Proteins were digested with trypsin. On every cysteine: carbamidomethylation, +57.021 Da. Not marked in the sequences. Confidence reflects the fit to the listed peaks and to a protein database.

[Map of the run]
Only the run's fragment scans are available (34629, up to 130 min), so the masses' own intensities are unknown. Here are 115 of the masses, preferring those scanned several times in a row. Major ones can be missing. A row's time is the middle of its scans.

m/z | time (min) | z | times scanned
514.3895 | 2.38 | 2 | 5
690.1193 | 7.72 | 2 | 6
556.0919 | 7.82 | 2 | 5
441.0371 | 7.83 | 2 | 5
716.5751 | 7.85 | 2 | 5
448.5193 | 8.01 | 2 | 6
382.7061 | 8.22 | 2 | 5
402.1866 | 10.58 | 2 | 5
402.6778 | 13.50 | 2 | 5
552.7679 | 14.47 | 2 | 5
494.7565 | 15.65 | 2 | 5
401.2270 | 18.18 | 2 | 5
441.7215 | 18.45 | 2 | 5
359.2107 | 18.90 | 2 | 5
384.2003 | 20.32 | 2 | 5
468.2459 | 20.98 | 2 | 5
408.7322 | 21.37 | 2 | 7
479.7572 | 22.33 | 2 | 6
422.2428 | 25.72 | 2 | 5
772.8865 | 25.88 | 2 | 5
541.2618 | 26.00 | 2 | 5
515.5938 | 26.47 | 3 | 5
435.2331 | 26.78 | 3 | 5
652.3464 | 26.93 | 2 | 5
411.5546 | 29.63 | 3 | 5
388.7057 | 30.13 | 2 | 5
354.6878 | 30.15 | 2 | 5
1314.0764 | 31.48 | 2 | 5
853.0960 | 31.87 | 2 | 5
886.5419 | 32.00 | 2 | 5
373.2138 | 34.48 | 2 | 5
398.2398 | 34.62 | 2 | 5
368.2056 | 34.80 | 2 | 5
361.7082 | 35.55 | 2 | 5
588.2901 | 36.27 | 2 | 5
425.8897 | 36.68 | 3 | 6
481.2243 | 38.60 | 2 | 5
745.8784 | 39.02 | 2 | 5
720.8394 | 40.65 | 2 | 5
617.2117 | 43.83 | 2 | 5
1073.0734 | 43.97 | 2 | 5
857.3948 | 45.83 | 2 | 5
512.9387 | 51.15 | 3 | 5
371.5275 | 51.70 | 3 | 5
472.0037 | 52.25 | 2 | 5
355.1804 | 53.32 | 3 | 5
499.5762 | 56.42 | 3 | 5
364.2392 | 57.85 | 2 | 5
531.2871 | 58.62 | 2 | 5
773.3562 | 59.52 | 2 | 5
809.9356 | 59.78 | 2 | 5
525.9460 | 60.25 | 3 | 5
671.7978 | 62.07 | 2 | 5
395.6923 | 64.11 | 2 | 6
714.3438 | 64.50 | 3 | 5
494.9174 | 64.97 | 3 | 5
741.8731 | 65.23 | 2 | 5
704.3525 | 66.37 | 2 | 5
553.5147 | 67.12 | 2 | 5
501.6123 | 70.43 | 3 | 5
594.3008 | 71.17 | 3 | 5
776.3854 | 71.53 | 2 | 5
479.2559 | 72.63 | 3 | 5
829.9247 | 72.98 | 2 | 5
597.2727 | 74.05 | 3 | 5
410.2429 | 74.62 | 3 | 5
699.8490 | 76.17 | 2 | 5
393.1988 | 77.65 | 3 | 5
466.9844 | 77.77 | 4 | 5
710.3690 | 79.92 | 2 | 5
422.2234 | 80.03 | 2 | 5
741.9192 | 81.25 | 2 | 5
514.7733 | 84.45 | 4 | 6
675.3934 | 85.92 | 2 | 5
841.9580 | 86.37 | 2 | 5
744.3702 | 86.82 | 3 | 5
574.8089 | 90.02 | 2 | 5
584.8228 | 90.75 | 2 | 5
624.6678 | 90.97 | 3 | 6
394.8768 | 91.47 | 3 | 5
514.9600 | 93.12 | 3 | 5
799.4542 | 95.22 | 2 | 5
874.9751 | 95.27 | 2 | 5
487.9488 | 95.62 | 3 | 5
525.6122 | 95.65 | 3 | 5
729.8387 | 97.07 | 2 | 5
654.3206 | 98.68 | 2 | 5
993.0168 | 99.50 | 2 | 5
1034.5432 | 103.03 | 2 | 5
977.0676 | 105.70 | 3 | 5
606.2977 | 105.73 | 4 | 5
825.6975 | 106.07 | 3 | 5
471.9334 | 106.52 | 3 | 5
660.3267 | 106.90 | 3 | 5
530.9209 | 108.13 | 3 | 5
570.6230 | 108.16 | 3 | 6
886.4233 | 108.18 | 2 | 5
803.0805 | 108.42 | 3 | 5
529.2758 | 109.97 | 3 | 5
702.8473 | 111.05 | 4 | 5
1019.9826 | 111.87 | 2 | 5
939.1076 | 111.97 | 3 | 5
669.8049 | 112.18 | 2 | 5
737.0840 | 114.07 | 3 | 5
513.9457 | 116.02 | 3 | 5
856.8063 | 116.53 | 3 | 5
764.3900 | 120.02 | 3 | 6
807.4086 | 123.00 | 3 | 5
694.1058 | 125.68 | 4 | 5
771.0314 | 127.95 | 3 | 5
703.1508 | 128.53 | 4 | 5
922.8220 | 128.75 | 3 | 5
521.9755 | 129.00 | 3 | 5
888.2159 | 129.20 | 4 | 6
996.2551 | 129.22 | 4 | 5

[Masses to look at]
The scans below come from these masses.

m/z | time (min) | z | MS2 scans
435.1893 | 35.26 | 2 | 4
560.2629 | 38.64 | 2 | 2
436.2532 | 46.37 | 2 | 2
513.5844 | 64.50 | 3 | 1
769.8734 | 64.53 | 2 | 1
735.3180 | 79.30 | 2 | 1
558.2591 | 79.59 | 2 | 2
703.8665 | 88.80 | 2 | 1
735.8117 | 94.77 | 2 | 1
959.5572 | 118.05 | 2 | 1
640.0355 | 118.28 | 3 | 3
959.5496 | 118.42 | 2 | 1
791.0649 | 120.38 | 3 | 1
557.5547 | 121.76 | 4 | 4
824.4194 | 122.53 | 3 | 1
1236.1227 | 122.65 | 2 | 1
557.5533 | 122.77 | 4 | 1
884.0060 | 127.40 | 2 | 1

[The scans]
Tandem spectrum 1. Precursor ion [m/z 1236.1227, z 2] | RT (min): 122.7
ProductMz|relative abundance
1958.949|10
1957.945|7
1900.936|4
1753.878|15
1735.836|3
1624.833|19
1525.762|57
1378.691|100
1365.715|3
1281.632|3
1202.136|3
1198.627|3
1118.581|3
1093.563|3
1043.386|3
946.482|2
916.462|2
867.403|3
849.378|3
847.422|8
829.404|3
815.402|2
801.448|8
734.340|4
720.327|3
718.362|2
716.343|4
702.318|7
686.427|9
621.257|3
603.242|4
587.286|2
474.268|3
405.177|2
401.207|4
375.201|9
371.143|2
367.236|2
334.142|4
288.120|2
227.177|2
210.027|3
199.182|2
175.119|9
ID: ILSAEGFEVFPYTTDDLVVAER
How sure: very strong
Fragment assignments: y12 = 1378.69, y13 = 1525.76, y14 = 1624.83, y15 = 1753.88, y17 M+1 = 1958.95, y6 = 686.43, y1 = 175.12, y3 = 375.20, b8 = 847.42, y7 = 801.45, y17 = 1957.95, y16 = 1900.94, internal-EGF = 334.14, internal-LSAE = 401.21, y4 = 474.27, b10 = 1093.56, y15-18 = 1735.84, y11 = 1281.63, b8-18 = 829.40, y10 = 1118.58, b2 = 227.18, b9 = 946.48, y8 = 916.46, internal-SAE = 288.12, a2 = 199.18, internal-AEGF = 405.18, b4-18 = 367.24

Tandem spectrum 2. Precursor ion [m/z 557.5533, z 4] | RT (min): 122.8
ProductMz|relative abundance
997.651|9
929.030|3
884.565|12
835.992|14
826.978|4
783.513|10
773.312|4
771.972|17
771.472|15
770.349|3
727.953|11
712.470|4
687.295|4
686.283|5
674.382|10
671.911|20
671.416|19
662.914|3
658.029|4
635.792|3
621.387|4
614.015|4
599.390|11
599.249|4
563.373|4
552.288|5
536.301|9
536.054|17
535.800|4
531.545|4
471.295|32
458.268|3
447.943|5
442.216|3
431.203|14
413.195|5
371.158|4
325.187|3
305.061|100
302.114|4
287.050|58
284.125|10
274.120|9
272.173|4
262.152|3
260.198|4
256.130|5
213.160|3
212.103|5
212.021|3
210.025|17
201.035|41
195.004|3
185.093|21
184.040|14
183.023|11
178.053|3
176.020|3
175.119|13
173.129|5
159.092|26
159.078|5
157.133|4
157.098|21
ID: SPADWESITDKLTALKPNIK
How sure: very strong
Fragment assignments: y4 = 471.30, Imm-W = 159.09, b2 = 185.09, a2 = 157.10, y12^2 = 671.42, y14^2 M+1 = 771.97, y14^2 = 771.47, y15^2 = 835.99, y8 = 884.57, y5 = 599.39, y13^2 = 727.95, y7 = 783.51, internal-PAD = 284.13, y9 = 997.65, b6 = 686.28, y12^3 = 447.94, b3 = 256.13, b4 = 371.16, b7 = 773.31, y17^3 = 658.03, y6 = 712.47, y2 = 260.20, internal-PADWE = 599.25, y10^2 = 563.37, y19^4 = 535.80, y15-18^2 = 826.98, y16^2 = 929.03, internal-PNI = 325.19

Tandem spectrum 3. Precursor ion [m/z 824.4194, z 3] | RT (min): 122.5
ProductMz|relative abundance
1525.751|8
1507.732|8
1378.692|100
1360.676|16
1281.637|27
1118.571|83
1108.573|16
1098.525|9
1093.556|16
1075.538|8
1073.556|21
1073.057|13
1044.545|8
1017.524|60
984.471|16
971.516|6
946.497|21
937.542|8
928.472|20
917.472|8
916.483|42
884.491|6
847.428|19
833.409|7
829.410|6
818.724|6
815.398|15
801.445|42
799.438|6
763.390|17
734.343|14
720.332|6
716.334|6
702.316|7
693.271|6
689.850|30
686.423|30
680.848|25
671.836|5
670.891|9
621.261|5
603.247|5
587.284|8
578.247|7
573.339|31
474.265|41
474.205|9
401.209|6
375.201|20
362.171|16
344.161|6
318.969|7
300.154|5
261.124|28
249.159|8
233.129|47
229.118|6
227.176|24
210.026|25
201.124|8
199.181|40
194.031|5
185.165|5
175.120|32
Same neutral mass as scan 1, at another charge and at about the same time. The peaks in common include that scan's y4, y6, y7, y8, y10, y11, y12 and y13.
ID: ILSAEGFEVFPYTTDDLVVAER
How sure: very strong
Fragment assignments: y12 = 1378.69, y10 = 1118.57, y9 = 1017.52, internal-PY-28 = 233.13, y7 = 801.45, y8 = 916.48, y4 = 474.27, a2 = 199.18, y1 = 175.12, y5 = 573.34, y12^2 = 689.85, y6 = 686.42, internal-PY = 261.12, y11 = 1281.64, y12-18^2 = 680.85, b2 = 227.18, b9 = 946.50, y3 = 375.20, b9-18 = 928.47, b8 = 847.43, y13^2 = 763.39, y12-18 = 1360.68, internal-PYT = 362.17, b10 = 1093.56, b10-18 = 1075.54, y13 = 1525.75, internal-LS = 201.12, y13-18 = 1507.73, internal-PYTTD = 578.25, internal-PYT-18 = 344.16, internal-EV = 229.12, b8-18 = 829.41

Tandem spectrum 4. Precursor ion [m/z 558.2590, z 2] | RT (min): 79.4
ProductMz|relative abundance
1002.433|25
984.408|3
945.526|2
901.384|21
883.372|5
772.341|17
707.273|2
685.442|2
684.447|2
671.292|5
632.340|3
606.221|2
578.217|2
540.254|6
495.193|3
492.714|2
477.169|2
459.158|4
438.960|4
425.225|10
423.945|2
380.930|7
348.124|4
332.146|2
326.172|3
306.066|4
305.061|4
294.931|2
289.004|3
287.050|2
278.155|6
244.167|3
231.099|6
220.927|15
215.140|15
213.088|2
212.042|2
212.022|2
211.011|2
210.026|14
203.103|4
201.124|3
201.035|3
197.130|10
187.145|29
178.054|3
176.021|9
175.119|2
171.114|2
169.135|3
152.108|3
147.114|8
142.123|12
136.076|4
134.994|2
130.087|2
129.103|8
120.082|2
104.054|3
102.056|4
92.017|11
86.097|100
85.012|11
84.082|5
ID: ITETMDFMK
How sure: very strong
Fragment assignments: Imm-L/I = 86.10, a2 = 187.15, y8 = 1002.43, y7 = 901.38, y6 = 772.34, b2 = 215.14, y3 = 425.23, b2-18 = 197.13, y1 = 147.11, y1-18 = 129.10, y2 = 278.16, y4 = 540.25, internal-TE = 231.10, y7-18 = 883.37, y5 = 671.29, Imm-K-17 = 84.08, internal-TE-28 = 203.10, Imm-E = 102.06, internal-TMD = 348.12, Imm-M = 104.05, b3-18 = 326.17, internal-TMDF = 495.19, y8-18^2 = 492.71, Imm-F = 120.08, internal-TE-18 = 213.09, y1-17 = 130.09, internal-ETMD = 477.17, internal-TET = 332.15

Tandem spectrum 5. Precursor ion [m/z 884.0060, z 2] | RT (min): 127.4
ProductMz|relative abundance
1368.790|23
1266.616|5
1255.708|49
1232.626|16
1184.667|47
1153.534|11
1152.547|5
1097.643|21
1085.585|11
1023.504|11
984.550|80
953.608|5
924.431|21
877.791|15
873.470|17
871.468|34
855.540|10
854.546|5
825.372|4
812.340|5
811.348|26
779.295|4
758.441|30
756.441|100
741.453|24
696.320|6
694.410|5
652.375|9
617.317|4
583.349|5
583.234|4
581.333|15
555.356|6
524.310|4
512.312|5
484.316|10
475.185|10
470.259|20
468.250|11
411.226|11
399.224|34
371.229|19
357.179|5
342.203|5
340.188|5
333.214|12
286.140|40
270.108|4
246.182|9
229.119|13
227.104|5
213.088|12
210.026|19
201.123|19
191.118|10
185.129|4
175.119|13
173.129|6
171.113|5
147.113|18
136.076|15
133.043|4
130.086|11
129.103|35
ID: GIDILASIIDPVVASGAR
How sure: very strong
Fragment assignments: y8 = 756.44, y10 = 984.55, y13 = 1255.71, y12 = 1184.67, b3 = 286.14, b4 = 399.22, y9 = 871.47, y14 = 1368.79, y11 = 1097.64, a4 = 371.23, internal-SI = 201.12, y1 = 175.12, internal-ID = 229.12, internal-DP = 213.09, internal-DPVV = 411.23, a5 = 484.32, b7-18 = 652.38, internal-SI-28 = 173.13, a6 = 555.36, internal-IDI = 342.20, b2 = 171.11, b5 = 512.31, b6 = 583.35, internal-LA = 185.13

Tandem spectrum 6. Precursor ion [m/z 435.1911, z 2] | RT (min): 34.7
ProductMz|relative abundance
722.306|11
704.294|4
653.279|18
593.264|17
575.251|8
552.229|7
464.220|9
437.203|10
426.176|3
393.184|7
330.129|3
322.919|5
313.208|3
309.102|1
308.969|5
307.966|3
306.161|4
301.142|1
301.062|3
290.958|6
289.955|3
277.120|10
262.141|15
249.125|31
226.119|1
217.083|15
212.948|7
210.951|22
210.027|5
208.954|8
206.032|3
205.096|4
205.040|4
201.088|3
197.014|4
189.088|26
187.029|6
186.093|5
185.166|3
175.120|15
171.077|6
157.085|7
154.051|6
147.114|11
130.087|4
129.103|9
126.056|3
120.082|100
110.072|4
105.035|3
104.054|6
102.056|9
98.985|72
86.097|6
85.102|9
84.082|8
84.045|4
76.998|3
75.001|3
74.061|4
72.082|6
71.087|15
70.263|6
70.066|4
ID: FEEAMDK
How sure: very strong
Fragment assignments: Imm-F = 120.08, a2 = 249.13, y5 = 593.26, y2 = 262.14, y1 = 147.11, y6 = 722.31, b2 = 277.12, Imm-E = 102.06, y1-18 = 129.10, y4 = 464.22, Imm-K-17 = 84.08, y5-18 = 575.25, y3 = 393.18, Imm-M = 104.05, Imm-E-18 = 84.05, y1-17 = 130.09, y6-18 = 704.29, internal-EEA = 330.13

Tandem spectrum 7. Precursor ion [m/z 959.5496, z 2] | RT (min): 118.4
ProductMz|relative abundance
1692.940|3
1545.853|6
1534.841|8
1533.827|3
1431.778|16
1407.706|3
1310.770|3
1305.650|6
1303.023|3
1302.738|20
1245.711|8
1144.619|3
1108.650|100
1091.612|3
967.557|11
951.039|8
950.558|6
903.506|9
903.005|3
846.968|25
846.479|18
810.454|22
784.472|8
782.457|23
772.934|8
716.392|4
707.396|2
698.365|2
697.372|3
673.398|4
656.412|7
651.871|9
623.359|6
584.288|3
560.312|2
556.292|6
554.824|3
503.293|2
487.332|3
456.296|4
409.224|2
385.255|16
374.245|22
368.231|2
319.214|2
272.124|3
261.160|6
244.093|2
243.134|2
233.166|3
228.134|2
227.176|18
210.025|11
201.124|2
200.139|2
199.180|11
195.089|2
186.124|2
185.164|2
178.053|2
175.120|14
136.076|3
ID: IIFLEGHPNLQTVAPLR
How sure: strong
Fragment assignments: y10 = 1108.65, a7 = 782.46, b3 = 374.25, b7 = 810.45, y12 = 1302.74, b2 = 227.18, y13 = 1431.78, y3 = 385.26, y1 = 175.12, a2 = 199.18, y12^2 = 651.87, y11 = 1245.71, p-17^2 = 951.04, y7 = 784.47, y14^2 = 772.93, y6 = 656.41, y11^2 = 623.36, internal-IF = 261.16, p-18^2 = 950.56, y13^2 = 716.39, y4 = 456.30, b6 = 673.40, internal-IF-28 = 233.17, b4 = 487.33, y10^2 = 554.82, y16^2 = 903.01, y3-17 = 368.23, internal-NL = 228.13, internal-LE = 243.13, internal-GH = 195.09, internal-NL-28 = 200.14, internal-TV = 201.12

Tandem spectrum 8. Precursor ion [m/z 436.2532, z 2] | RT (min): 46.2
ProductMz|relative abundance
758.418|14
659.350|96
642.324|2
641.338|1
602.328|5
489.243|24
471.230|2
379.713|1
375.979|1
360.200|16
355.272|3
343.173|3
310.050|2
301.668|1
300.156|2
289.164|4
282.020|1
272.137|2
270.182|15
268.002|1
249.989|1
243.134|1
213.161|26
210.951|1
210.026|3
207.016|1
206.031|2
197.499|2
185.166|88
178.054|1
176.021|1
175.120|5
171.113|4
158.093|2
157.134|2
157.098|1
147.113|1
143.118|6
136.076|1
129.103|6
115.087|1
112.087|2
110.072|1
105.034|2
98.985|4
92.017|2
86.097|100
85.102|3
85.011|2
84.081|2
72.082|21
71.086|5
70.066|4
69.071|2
ID: IVGIEAGGR
How sure: very strong
Fragment assignments: Imm-L/I = 86.10, y7 = 659.35, a2 = 185.17, b2 = 213.16, y5 = 489.24, Imm-V = 72.08, y4 = 360.20, b3 = 270.18, y8 = 758.42, internal-GI-28 = 143.12, internal-VG-28 = 129.10, y6 = 602.33, y1 = 175.12, y3 = 289.16, internal-GI = 171.11, y4-17 = 343.17, y5-18 = 471.23, y1-17 = 158.09, internal-GIE = 300.16, y7-17 = 642.32, y3-17 = 272.14, Imm-R-17 = 112.09, y8^2 = 379.71, y6^2 = 301.67, internal-VG = 157.10, internal-IE = 243.13, y7-18 = 641.34

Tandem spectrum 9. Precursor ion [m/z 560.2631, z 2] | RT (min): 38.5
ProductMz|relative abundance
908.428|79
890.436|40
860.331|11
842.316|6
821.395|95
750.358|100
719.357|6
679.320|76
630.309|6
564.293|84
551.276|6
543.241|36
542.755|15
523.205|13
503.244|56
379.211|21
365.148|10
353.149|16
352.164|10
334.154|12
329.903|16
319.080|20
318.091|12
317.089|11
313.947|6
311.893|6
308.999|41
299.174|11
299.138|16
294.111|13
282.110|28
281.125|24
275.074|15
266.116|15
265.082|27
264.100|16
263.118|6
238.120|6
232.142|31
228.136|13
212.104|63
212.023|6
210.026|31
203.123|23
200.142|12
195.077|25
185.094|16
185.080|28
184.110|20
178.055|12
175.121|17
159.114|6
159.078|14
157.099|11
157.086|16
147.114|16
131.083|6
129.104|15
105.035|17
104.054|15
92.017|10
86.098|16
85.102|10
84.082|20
ID: NPSAADGQFGR
How sure: very strong
Fragment assignments: y7 = 750.36, y8 = 821.40, y5 = 564.29, y9 = 908.43, y6 = 679.32, b2 = 212.10, y10^2 = 503.24, y2 = 232.14, b3-17 = 282.11, b2-17 = 195.08, b3-18 = 281.13, y3 = 379.21, a2 = 184.11, y1 = 175.12, b3 = 299.14, b4-17 = 353.15, internal-PS = 185.09, internal-SA = 159.08, internal-PS-28 = 157.10, b4-18 = 352.16, internal-SA-28 = 131.08

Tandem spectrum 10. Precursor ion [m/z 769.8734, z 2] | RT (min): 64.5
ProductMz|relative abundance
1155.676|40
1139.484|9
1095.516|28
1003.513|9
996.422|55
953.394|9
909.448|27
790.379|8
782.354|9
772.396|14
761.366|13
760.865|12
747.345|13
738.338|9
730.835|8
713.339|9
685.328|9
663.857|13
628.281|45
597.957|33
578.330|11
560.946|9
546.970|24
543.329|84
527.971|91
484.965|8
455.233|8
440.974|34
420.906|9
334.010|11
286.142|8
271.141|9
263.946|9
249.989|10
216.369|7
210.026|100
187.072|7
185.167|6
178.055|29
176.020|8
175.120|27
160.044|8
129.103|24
ID: LGICGEHGGDPASIR
How sure: very strong
Fragment assignments: y5 = 543.33, b10 = 996.42, y12^2 = 628.28, y11 = 1095.52, y1 = 175.12, y9 = 909.45, y8 = 772.40, p-17^2 = 761.37, p-18^2 = 760.87, y14^2 = 713.34, y9^2 = 455.23

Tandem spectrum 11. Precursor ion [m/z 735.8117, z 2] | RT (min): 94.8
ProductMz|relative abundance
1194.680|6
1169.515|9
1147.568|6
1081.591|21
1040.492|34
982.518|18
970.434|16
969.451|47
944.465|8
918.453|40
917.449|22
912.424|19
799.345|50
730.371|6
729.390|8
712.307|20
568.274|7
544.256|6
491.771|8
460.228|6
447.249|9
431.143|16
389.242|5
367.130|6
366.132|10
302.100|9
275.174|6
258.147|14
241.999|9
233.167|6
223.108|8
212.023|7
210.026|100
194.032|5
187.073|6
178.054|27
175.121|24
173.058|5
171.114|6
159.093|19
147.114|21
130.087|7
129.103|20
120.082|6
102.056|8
ID: N(deam)GEEAGLSGSFMDR
How sure: very strong
Fragment assignments: y7 = 799.35, y9 = 969.45, y10 = 1040.49, y1 = 175.12, y6 = 712.31, y8 = 912.42, b4 = 431.14, internal-GLS = 258.15, y11 = 1169.52, b3 = 302.10, Imm-E = 102.06, Imm-F = 120.08, b2 = 173.06

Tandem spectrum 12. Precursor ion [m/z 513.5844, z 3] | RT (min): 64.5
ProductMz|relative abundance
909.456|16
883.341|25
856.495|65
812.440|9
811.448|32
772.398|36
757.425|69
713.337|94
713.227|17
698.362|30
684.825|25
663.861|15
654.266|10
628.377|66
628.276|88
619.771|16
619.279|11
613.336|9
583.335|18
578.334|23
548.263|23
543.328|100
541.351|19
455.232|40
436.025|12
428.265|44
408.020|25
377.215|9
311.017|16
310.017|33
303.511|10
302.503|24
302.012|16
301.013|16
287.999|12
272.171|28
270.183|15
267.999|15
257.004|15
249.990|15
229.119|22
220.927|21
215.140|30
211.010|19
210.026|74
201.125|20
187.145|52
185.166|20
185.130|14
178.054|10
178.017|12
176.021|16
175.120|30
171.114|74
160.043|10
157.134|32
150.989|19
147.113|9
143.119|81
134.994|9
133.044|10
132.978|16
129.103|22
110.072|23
Same neutral mass as scan 10, in a different charge state and at about the same time. Recurring here: scan 10's y1, y5, y8, y9, y9^2, y12^2 and y14^2.
ID: LGICGEHGGDPASIR
How sure: very strong
Fragment assignments: y5 = 543.33, y14^2 = 713.34, y12^2 = 628.28, a2 = 143.12, b2 = 171.11, y4-18 = 428.27, y9^2 = 455.23, y8 = 772.40, y1 = 175.12, y5^2 = 272.17, y13^2 = 684.83, Imm-H = 110.07, y11^2 = 548.26, internal-SI = 201.13, y12-17^2 = 619.77, y9 = 909.46, y12-18^2 = 619.28, Imm-C(cam) = 133.04

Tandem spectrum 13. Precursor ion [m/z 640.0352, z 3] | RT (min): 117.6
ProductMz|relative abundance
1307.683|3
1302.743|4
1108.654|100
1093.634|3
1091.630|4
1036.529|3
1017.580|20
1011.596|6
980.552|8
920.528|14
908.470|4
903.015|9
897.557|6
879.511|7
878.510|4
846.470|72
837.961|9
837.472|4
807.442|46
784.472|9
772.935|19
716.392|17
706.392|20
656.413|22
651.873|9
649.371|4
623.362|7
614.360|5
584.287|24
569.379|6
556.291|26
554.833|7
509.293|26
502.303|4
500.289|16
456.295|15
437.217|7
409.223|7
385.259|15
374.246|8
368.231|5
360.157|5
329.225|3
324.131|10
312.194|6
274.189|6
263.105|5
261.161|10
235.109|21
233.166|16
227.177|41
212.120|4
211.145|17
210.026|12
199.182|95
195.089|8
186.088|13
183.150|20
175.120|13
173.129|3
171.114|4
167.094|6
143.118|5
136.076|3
ID: IIFLEGHPNLQSLAPLR
How sure: very strong
Fragment assignments: y10 = 1108.65, a2 = 199.18, y15^2 = 846.47, b15-17^2 = 807.44, b2 = 227.18, y6 = 656.41, internal-PL-28 = 183.15, y14^2 = 772.94, y13^2 = 716.39, internal-PL = 211.15, internal-IF-28 = 233.17, y3 = 385.26, y4 = 456.30, y1 = 175.12, internal-EGH = 324.13, internal-IF = 261.16, y15-17^2 = 837.96, y7 = 784.47, y16^2 = 903.02, y12^2 = 651.87, internal-GH = 195.09, b3 = 374.25, y10^2 = 554.83, y11^2 = 623.36, internal-LEGH = 437.22, internal-GH-28 = 167.09, y5 = 569.38, y8 = 897.56, y9 = 1011.60, y3-17 = 368.23, y11-18^2 = 614.36, y12 = 1302.74, y15-18^2 = 837.47, y10-17 = 1091.63

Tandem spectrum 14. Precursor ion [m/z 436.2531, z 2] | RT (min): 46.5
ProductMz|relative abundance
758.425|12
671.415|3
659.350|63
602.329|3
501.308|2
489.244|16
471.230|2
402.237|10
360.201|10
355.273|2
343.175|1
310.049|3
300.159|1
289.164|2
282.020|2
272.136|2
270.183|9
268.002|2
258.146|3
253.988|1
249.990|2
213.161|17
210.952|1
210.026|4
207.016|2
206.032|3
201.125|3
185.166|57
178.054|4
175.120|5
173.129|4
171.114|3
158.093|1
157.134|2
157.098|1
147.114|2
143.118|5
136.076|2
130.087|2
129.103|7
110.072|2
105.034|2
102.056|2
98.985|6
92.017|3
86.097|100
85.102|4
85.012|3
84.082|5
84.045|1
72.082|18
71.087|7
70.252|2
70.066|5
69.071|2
The same precursor as scan 8 and at about the same time. The peaks in common include that scan's b3, y1, y3, y4, y5, y6, y7 and y8.
ID: IVGIEAGGR
How sure: very strong
Fragment assignments: Imm-L/I = 86.10, y7 = 659.35, a2 = 185.17, Imm-V = 72.08, b2 = 213.16, y5 = 489.24, y8 = 758.43, y4 = 360.20, b3 = 270.18, internal-VG-28 = 129.10, y1 = 175.12, internal-GI-28 = 143.12, internal-GI = 171.11, y6 = 602.33, y3 = 289.16, Imm-E = 102.06, y5-18 = 471.23, y3-17 = 272.14, y4-17 = 343.18, y1-17 = 158.09, Imm-E-18 = 84.05, internal-GIE = 300.16, internal-VG = 157.10

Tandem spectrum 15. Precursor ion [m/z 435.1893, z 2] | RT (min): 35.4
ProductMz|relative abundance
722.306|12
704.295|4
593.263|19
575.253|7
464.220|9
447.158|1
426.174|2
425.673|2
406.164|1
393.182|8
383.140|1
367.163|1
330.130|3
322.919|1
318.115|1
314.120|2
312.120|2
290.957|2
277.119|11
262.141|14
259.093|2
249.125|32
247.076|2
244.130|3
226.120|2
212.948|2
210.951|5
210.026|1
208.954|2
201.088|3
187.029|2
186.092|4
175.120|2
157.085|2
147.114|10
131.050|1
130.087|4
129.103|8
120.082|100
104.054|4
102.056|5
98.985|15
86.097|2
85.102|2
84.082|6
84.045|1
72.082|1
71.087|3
The same precursor as scan 6. Shared peaks include that scan's b2, y1, y2, y3, y4, y5 and y6.
ID: FEEAMDK
How sure: very strong
Fragment assignments: Imm-F = 120.08, a2 = 249.13, y5 = 593.26, y2 = 262.14, y6 = 722.31, b2 = 277.12, y1 = 147.11, y4 = 464.22, y3 = 393.18, y1-18 = 129.10, y5-18 = 575.25, Imm-K-17 = 84.08, Imm-E = 102.06, y6-18 = 704.30, y1-17 = 130.09, Imm-M = 104.05, internal-EA = 201.09, internal-EEA = 330.13, y2-18 = 244.13, internal-EEA-18 = 312.12, internal-EE = 259.09, internal-MD = 247.08, internal-AMD = 318.12, b3 = 406.16, Imm-E-18 = 84.05, internal-EAMD = 447.16

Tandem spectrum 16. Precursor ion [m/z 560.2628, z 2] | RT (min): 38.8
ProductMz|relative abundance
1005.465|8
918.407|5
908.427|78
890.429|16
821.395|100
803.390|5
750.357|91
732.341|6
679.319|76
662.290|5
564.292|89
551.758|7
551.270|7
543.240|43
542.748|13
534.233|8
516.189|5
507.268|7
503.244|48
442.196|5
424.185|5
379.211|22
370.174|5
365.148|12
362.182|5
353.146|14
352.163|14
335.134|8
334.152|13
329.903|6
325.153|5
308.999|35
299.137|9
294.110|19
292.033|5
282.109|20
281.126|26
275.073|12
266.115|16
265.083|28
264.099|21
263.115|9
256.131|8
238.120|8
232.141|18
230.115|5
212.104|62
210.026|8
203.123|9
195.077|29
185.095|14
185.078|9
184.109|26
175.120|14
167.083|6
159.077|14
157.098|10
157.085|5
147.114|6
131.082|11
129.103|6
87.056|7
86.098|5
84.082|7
Same precursor as scan 9 and at about the same time. Shared peaks include scan 9's y2, y3, y5, y6, y7, y8, y9 and y10^2.
ID: NPSAADGQFGR
How sure: very strong
Fragment assignments: y8 = 821.40, y7 = 750.36, y5 = 564.29, y9 = 908.43, y6 = 679.32, b2 = 212.10, y10^2 = 503.24, b2-17 = 195.08, b3-18 = 281.13, a2 = 184.11, y3 = 379.21, b3-17 = 282.11, y2 = 232.14, internal-PS = 185.10, b4-17 = 353.15, y1 = 175.12, internal-SA = 159.08, b4-18 = 352.16, internal-SA-28 = 131.08, internal-PS-28 = 157.10, b3 = 299.14, internal-PSA-18 = 238.12, internal-PSA = 256.13, p-17^2 = 551.76, y4 = 507.27, a1 = 87.06, internal-PS-18 = 167.08, y7-18 = 732.34, b4 = 370.17, internal-SAA = 230.12, y3-17 = 362.18, internal-PSAAD = 442.20, y8-18 = 803.39, y6-17 = 662.29, b5-17 = 424.19

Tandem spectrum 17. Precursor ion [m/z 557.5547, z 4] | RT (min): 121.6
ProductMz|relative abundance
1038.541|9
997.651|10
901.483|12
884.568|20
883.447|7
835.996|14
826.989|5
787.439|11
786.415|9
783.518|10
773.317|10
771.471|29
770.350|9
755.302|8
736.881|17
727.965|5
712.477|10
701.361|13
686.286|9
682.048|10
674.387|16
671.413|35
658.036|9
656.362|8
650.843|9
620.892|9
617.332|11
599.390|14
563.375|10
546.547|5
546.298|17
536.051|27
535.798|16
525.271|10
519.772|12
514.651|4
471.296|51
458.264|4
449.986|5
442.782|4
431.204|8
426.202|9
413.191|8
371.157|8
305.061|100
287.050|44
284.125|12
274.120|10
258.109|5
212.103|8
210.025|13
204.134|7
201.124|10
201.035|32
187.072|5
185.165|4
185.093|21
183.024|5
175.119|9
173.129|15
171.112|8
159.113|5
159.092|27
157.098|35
Same precursor as scan 2. Recurring here: scan 2's y9, y10^2, y12^2, y13^2, y14^2, y15^2, y17^3 and y19^4.
ID: SPADWESITDKLTALKPNIK
How sure: very strong
Fragment assignments: y4 = 471.30, y12^2 = 671.41, a2 = 157.10, y14^2 = 771.47, y19^4 M+1 = 536.05, Imm-W = 159.09, b2 = 185.09, y8 = 884.57, y19^4 = 535.80, y5 = 599.39, y15^2 = 836.00, internal-PAD = 284.13, y9 = 997.65, y7 = 783.52, y10^2 = 563.38, y6 = 712.48, b7 = 773.32, y17^3 = 658.04, b6 = 686.29, y11^2 = 620.89, b4 = 371.16, b7-18 = 755.30, y13^2 = 727.97, y15-18^2 = 826.99, internal-ITDK = 458.26, y8^2 = 442.78, y14^3 = 514.65

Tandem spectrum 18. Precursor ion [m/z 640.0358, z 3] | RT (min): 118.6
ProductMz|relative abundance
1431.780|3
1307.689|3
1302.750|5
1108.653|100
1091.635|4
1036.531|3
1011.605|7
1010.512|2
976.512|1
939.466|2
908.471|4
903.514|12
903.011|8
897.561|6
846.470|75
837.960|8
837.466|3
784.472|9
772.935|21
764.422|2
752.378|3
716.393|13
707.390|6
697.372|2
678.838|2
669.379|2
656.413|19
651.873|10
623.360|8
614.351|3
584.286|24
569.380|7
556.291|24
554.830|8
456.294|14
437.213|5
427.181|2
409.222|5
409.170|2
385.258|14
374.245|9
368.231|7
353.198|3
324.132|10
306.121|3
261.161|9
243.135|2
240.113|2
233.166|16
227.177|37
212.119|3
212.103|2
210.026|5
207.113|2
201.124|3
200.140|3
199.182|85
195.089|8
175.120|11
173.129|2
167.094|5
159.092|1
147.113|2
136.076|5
The same precursor as scan 13. Recurring here: that scan's y10, y10^2, y11^2, y12^2, y13^2, y14^2, y15^2 and y16^2.
ID: IIFLEGHPNLQSLAPLR
How sure: very strong
Fragment assignments: y10 = 1108.65, a2 = 199.18, y15^2 = 846.47, b2 = 227.18, y14^2 = 772.94, y6 = 656.41, internal-IF-28 = 233.17, y3 = 385.26, y4 = 456.29, y13^2 = 716.39, y16^2 M+1 = 903.51, y1 = 175.12, internal-EGH = 324.13, y12^2 = 651.87, internal-IF = 261.16, y7 = 784.47, b3 = 374.25, y10^2 = 554.83, y11^2 = 623.36, y15-17^2 = 837.96, y16^2 = 903.01, internal-GH = 195.09, y3-17 = 368.23, y5 = 569.38, y9 = 1011.61, y13-18^2 = 707.39, y8 = 897.56, internal-GH-28 = 167.09, y10-17 = 1091.64, y13 = 1431.78, y11-18^2 = 614.35, internal-SL = 201.12, y15-18^2 = 837.47, internal-EGH-18 = 306.12, internal-SL-28 = 173.13, y14-17^2 = 764.42, internal-PN = 212.10, internal-LE = 243.14

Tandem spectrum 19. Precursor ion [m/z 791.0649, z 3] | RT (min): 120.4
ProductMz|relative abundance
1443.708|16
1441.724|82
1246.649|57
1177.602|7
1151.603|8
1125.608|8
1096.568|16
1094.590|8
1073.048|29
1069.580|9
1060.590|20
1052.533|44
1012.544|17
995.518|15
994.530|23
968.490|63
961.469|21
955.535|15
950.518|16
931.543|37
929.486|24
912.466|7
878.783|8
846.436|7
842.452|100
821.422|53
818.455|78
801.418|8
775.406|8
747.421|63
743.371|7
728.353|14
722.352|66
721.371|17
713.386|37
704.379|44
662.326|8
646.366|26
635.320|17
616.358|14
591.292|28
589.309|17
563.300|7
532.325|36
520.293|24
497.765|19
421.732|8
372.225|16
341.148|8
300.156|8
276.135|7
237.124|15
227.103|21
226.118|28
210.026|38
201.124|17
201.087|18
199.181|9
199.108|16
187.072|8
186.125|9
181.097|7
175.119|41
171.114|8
ID: GPAPENLHIPTFQFVSDTMIR selected as M+1
How sure: strong
Fragment assignments: y12 = 1441.72, y6 = 722.35, y8 = 968.49, y7 = 821.42, internal-PENLHI = 704.38, y1 = 175.12, y18^2 = 1073.05, internal-PENLH = 591.29, b3 = 226.12, b9 = 929.49, y4 = 520.29, y12^2 = 721.37, y5 = 635.32, internal-PEN = 341.15, y14^2 = 846.44, b9-17 = 912.47

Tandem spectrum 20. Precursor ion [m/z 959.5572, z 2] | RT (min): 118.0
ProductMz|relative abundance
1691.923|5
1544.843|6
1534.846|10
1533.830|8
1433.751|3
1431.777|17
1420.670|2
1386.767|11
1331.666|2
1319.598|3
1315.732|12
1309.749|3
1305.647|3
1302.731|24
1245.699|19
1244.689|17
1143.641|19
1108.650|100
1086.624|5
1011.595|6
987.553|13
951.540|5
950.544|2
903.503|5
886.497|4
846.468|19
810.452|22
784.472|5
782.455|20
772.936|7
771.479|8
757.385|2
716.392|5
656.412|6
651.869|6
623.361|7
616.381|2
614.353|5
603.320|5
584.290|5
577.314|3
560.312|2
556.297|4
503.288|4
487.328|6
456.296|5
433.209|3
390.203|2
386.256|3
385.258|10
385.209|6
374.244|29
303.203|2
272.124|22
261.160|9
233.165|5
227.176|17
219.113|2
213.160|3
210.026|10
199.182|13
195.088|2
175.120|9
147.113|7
Same precursor as scan 7 and at about the same time. Recurring here: that scan's y10, y11, y11^2, y12, y12^2, y13, y13^2 and y14^2.
ID: IIFLEGHPNLQTVAPLR
How sure: strong
Fragment assignments: y10 = 1108.65, b3 = 374.24, y12 = 1302.73, b7 = 810.45, a7 = 782.46, y15^2 = 846.47, y11 = 1245.70, y13 = 1431.78, b11-18 = 1244.69, b2 = 227.18, a2 = 199.18, b14 M+1 = 1534.85, y3 = 385.26, y1 = 175.12, internal-IF = 261.16, b14 = 1533.83, y14^2 = 772.94, y11^2 = 623.36, y12^2 = 651.87, y6 = 656.41, b4 = 487.33, y9 = 1011.60, y14 = 1544.84, y4 = 456.30, y7 = 784.47, y15 = 1691.92, y11-18^2 = 614.35, y13^2 = 716.39, internal-IF-28 = 233.17, internal-IFLE = 503.29, b5 = 616.38, p-18^2 = 950.54, internal-GH = 195.09, internal-FLE = 390.20

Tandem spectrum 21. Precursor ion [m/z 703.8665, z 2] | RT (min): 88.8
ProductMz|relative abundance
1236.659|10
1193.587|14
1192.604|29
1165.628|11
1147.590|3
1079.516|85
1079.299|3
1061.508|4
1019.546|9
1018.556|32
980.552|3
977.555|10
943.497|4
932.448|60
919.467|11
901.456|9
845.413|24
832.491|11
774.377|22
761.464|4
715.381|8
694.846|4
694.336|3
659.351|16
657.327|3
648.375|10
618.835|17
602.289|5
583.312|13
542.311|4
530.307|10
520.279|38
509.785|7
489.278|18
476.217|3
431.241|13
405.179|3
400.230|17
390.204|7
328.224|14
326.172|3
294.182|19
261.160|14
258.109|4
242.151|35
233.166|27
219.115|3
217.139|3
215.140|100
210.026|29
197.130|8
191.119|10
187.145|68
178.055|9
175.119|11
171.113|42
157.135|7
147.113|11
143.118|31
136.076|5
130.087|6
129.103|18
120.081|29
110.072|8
ID: TLIFSADEVAANR
How sure: very strong
Fragment assignments: b2 = 215.14, y10 = 1079.52, a2 = 187.15, y9 = 932.45, Imm-F = 120.08, y11 = 1192.60, internal-IF-28 = 233.17, y8 = 845.41, y7 = 774.38, y6 = 659.35, b3 = 328.22, internal-IF = 261.16, y4 = 431.24, y1 = 175.12, y5 = 530.31, b2-18 = 197.13, y10-18 = 1061.51
Probably co-isolated: AVAFGEALKPEFK, charge 2, m/z 703.89; its peaks: y1 = 147.11, b2 = 171.11, b3 = 242.15, y2 = 294.18, y4 = 520.28, y5 = 648.38, y6 = 761.46, y7 = 832.49, y9 = 1018.56, y10 = 1165.63

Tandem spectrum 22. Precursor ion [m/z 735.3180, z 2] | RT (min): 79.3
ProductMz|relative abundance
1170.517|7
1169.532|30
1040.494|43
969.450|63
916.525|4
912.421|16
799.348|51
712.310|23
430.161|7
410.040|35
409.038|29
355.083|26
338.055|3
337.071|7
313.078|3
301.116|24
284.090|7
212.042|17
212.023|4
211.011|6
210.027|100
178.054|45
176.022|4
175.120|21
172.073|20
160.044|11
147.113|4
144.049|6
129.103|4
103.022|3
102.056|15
Relative to scan 11, this peptide measures about 0.99 Da lighter. The peaks in common include scan 11's y1, y6, y7, y8, y9, y10 and y11. Shifted by that mass: scan 11's b2 to 172.07, b3 to 301.12, b4 to 430.16.
ID: NGEEAGLSGSFMDR
How sure: very strong
Fragment assignments: y9 = 969.45, y7 = 799.35, y10 = 1040.49, y11 = 1169.53, b3 = 301.12, y6 = 712.31, y1 = 175.12, b2 = 172.07, y8 = 912.42, Imm-E = 102.06, b3-17 = 284.09, b4 = 430.16

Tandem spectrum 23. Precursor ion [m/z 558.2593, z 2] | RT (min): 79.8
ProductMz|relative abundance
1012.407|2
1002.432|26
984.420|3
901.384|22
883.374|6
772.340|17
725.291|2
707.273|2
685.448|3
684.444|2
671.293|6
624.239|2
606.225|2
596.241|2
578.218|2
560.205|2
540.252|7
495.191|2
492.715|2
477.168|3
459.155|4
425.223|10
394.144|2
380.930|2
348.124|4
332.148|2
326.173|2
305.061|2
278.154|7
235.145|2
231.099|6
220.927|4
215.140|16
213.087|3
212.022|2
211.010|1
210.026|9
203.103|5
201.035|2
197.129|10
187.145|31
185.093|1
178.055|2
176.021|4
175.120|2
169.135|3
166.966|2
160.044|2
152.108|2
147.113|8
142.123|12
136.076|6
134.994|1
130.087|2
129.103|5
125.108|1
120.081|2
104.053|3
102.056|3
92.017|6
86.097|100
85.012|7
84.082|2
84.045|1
The same precursor as scan 4 and at about the same time. Recurring here: that scan's y1, y2, y3, y4, y5, y6, y7 and y8.
ID: ITETMDFMK
How sure: very strong
Fragment assignments: Imm-L/I = 86.10, a2 = 187.15, y8 = 1002.43, y7 = 901.38, y6 = 772.34, b2 = 215.14, b2-18 = 197.13, y3 = 425.22, y1 = 147.11, y4 = 540.25, y2 = 278.15, y5 = 671.29, y7-18 = 883.37, internal-TE = 231.10, internal-TE-28 = 203.10, y1-18 = 129.10, internal-TMD = 348.12, Imm-E = 102.06, internal-ETMD = 477.17, y8-18 = 984.42, internal-TE-18 = 213.09, Imm-M = 104.05, Imm-F = 120.08, internal-TMDF = 495.19, internal-MDF = 394.14, Imm-K-17 = 84.08, y1-17 = 130.09, b3-18 = 326.17, y8-18^2 = 492.72, internal-TET = 332.15, Imm-E-18 = 84.05

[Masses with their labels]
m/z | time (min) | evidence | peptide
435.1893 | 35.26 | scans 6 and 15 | FEEAMDK
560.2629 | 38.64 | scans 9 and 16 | NPSAADGQFGR
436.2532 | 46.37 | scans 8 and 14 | IVGIEAGGR
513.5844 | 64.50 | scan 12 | LGICGEHGGDPASIR
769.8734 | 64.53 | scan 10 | LGICGEHGGDPASIR
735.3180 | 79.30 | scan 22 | NGEEAGLSGSFMDR
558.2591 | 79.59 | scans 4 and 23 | ITETMDFMK
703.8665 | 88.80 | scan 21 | TLIFSADEVAANR
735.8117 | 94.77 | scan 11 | N(deam)GEEAGLSGSFMDR
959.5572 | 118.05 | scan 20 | IIFLEGHPNLQTVAPLR
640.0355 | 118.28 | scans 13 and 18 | IIFLEGHPNLQSLAPLR
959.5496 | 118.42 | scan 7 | IIFLEGHPNLQTVAPLR
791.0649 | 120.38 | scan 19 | GPAPENLHIPTFQFVSDTMIR selected as M+1
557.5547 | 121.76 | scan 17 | SPADWESITDKLTALKPNIK
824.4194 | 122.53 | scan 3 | ILSAEGFEVFPYTTDDLVVAER
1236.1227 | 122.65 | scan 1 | ILSAEGFEVFPYTTDDLVVAER
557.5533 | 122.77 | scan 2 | SPADWESITDKLTALKPNIK
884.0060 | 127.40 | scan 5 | GIDILASIIDPVVASGAR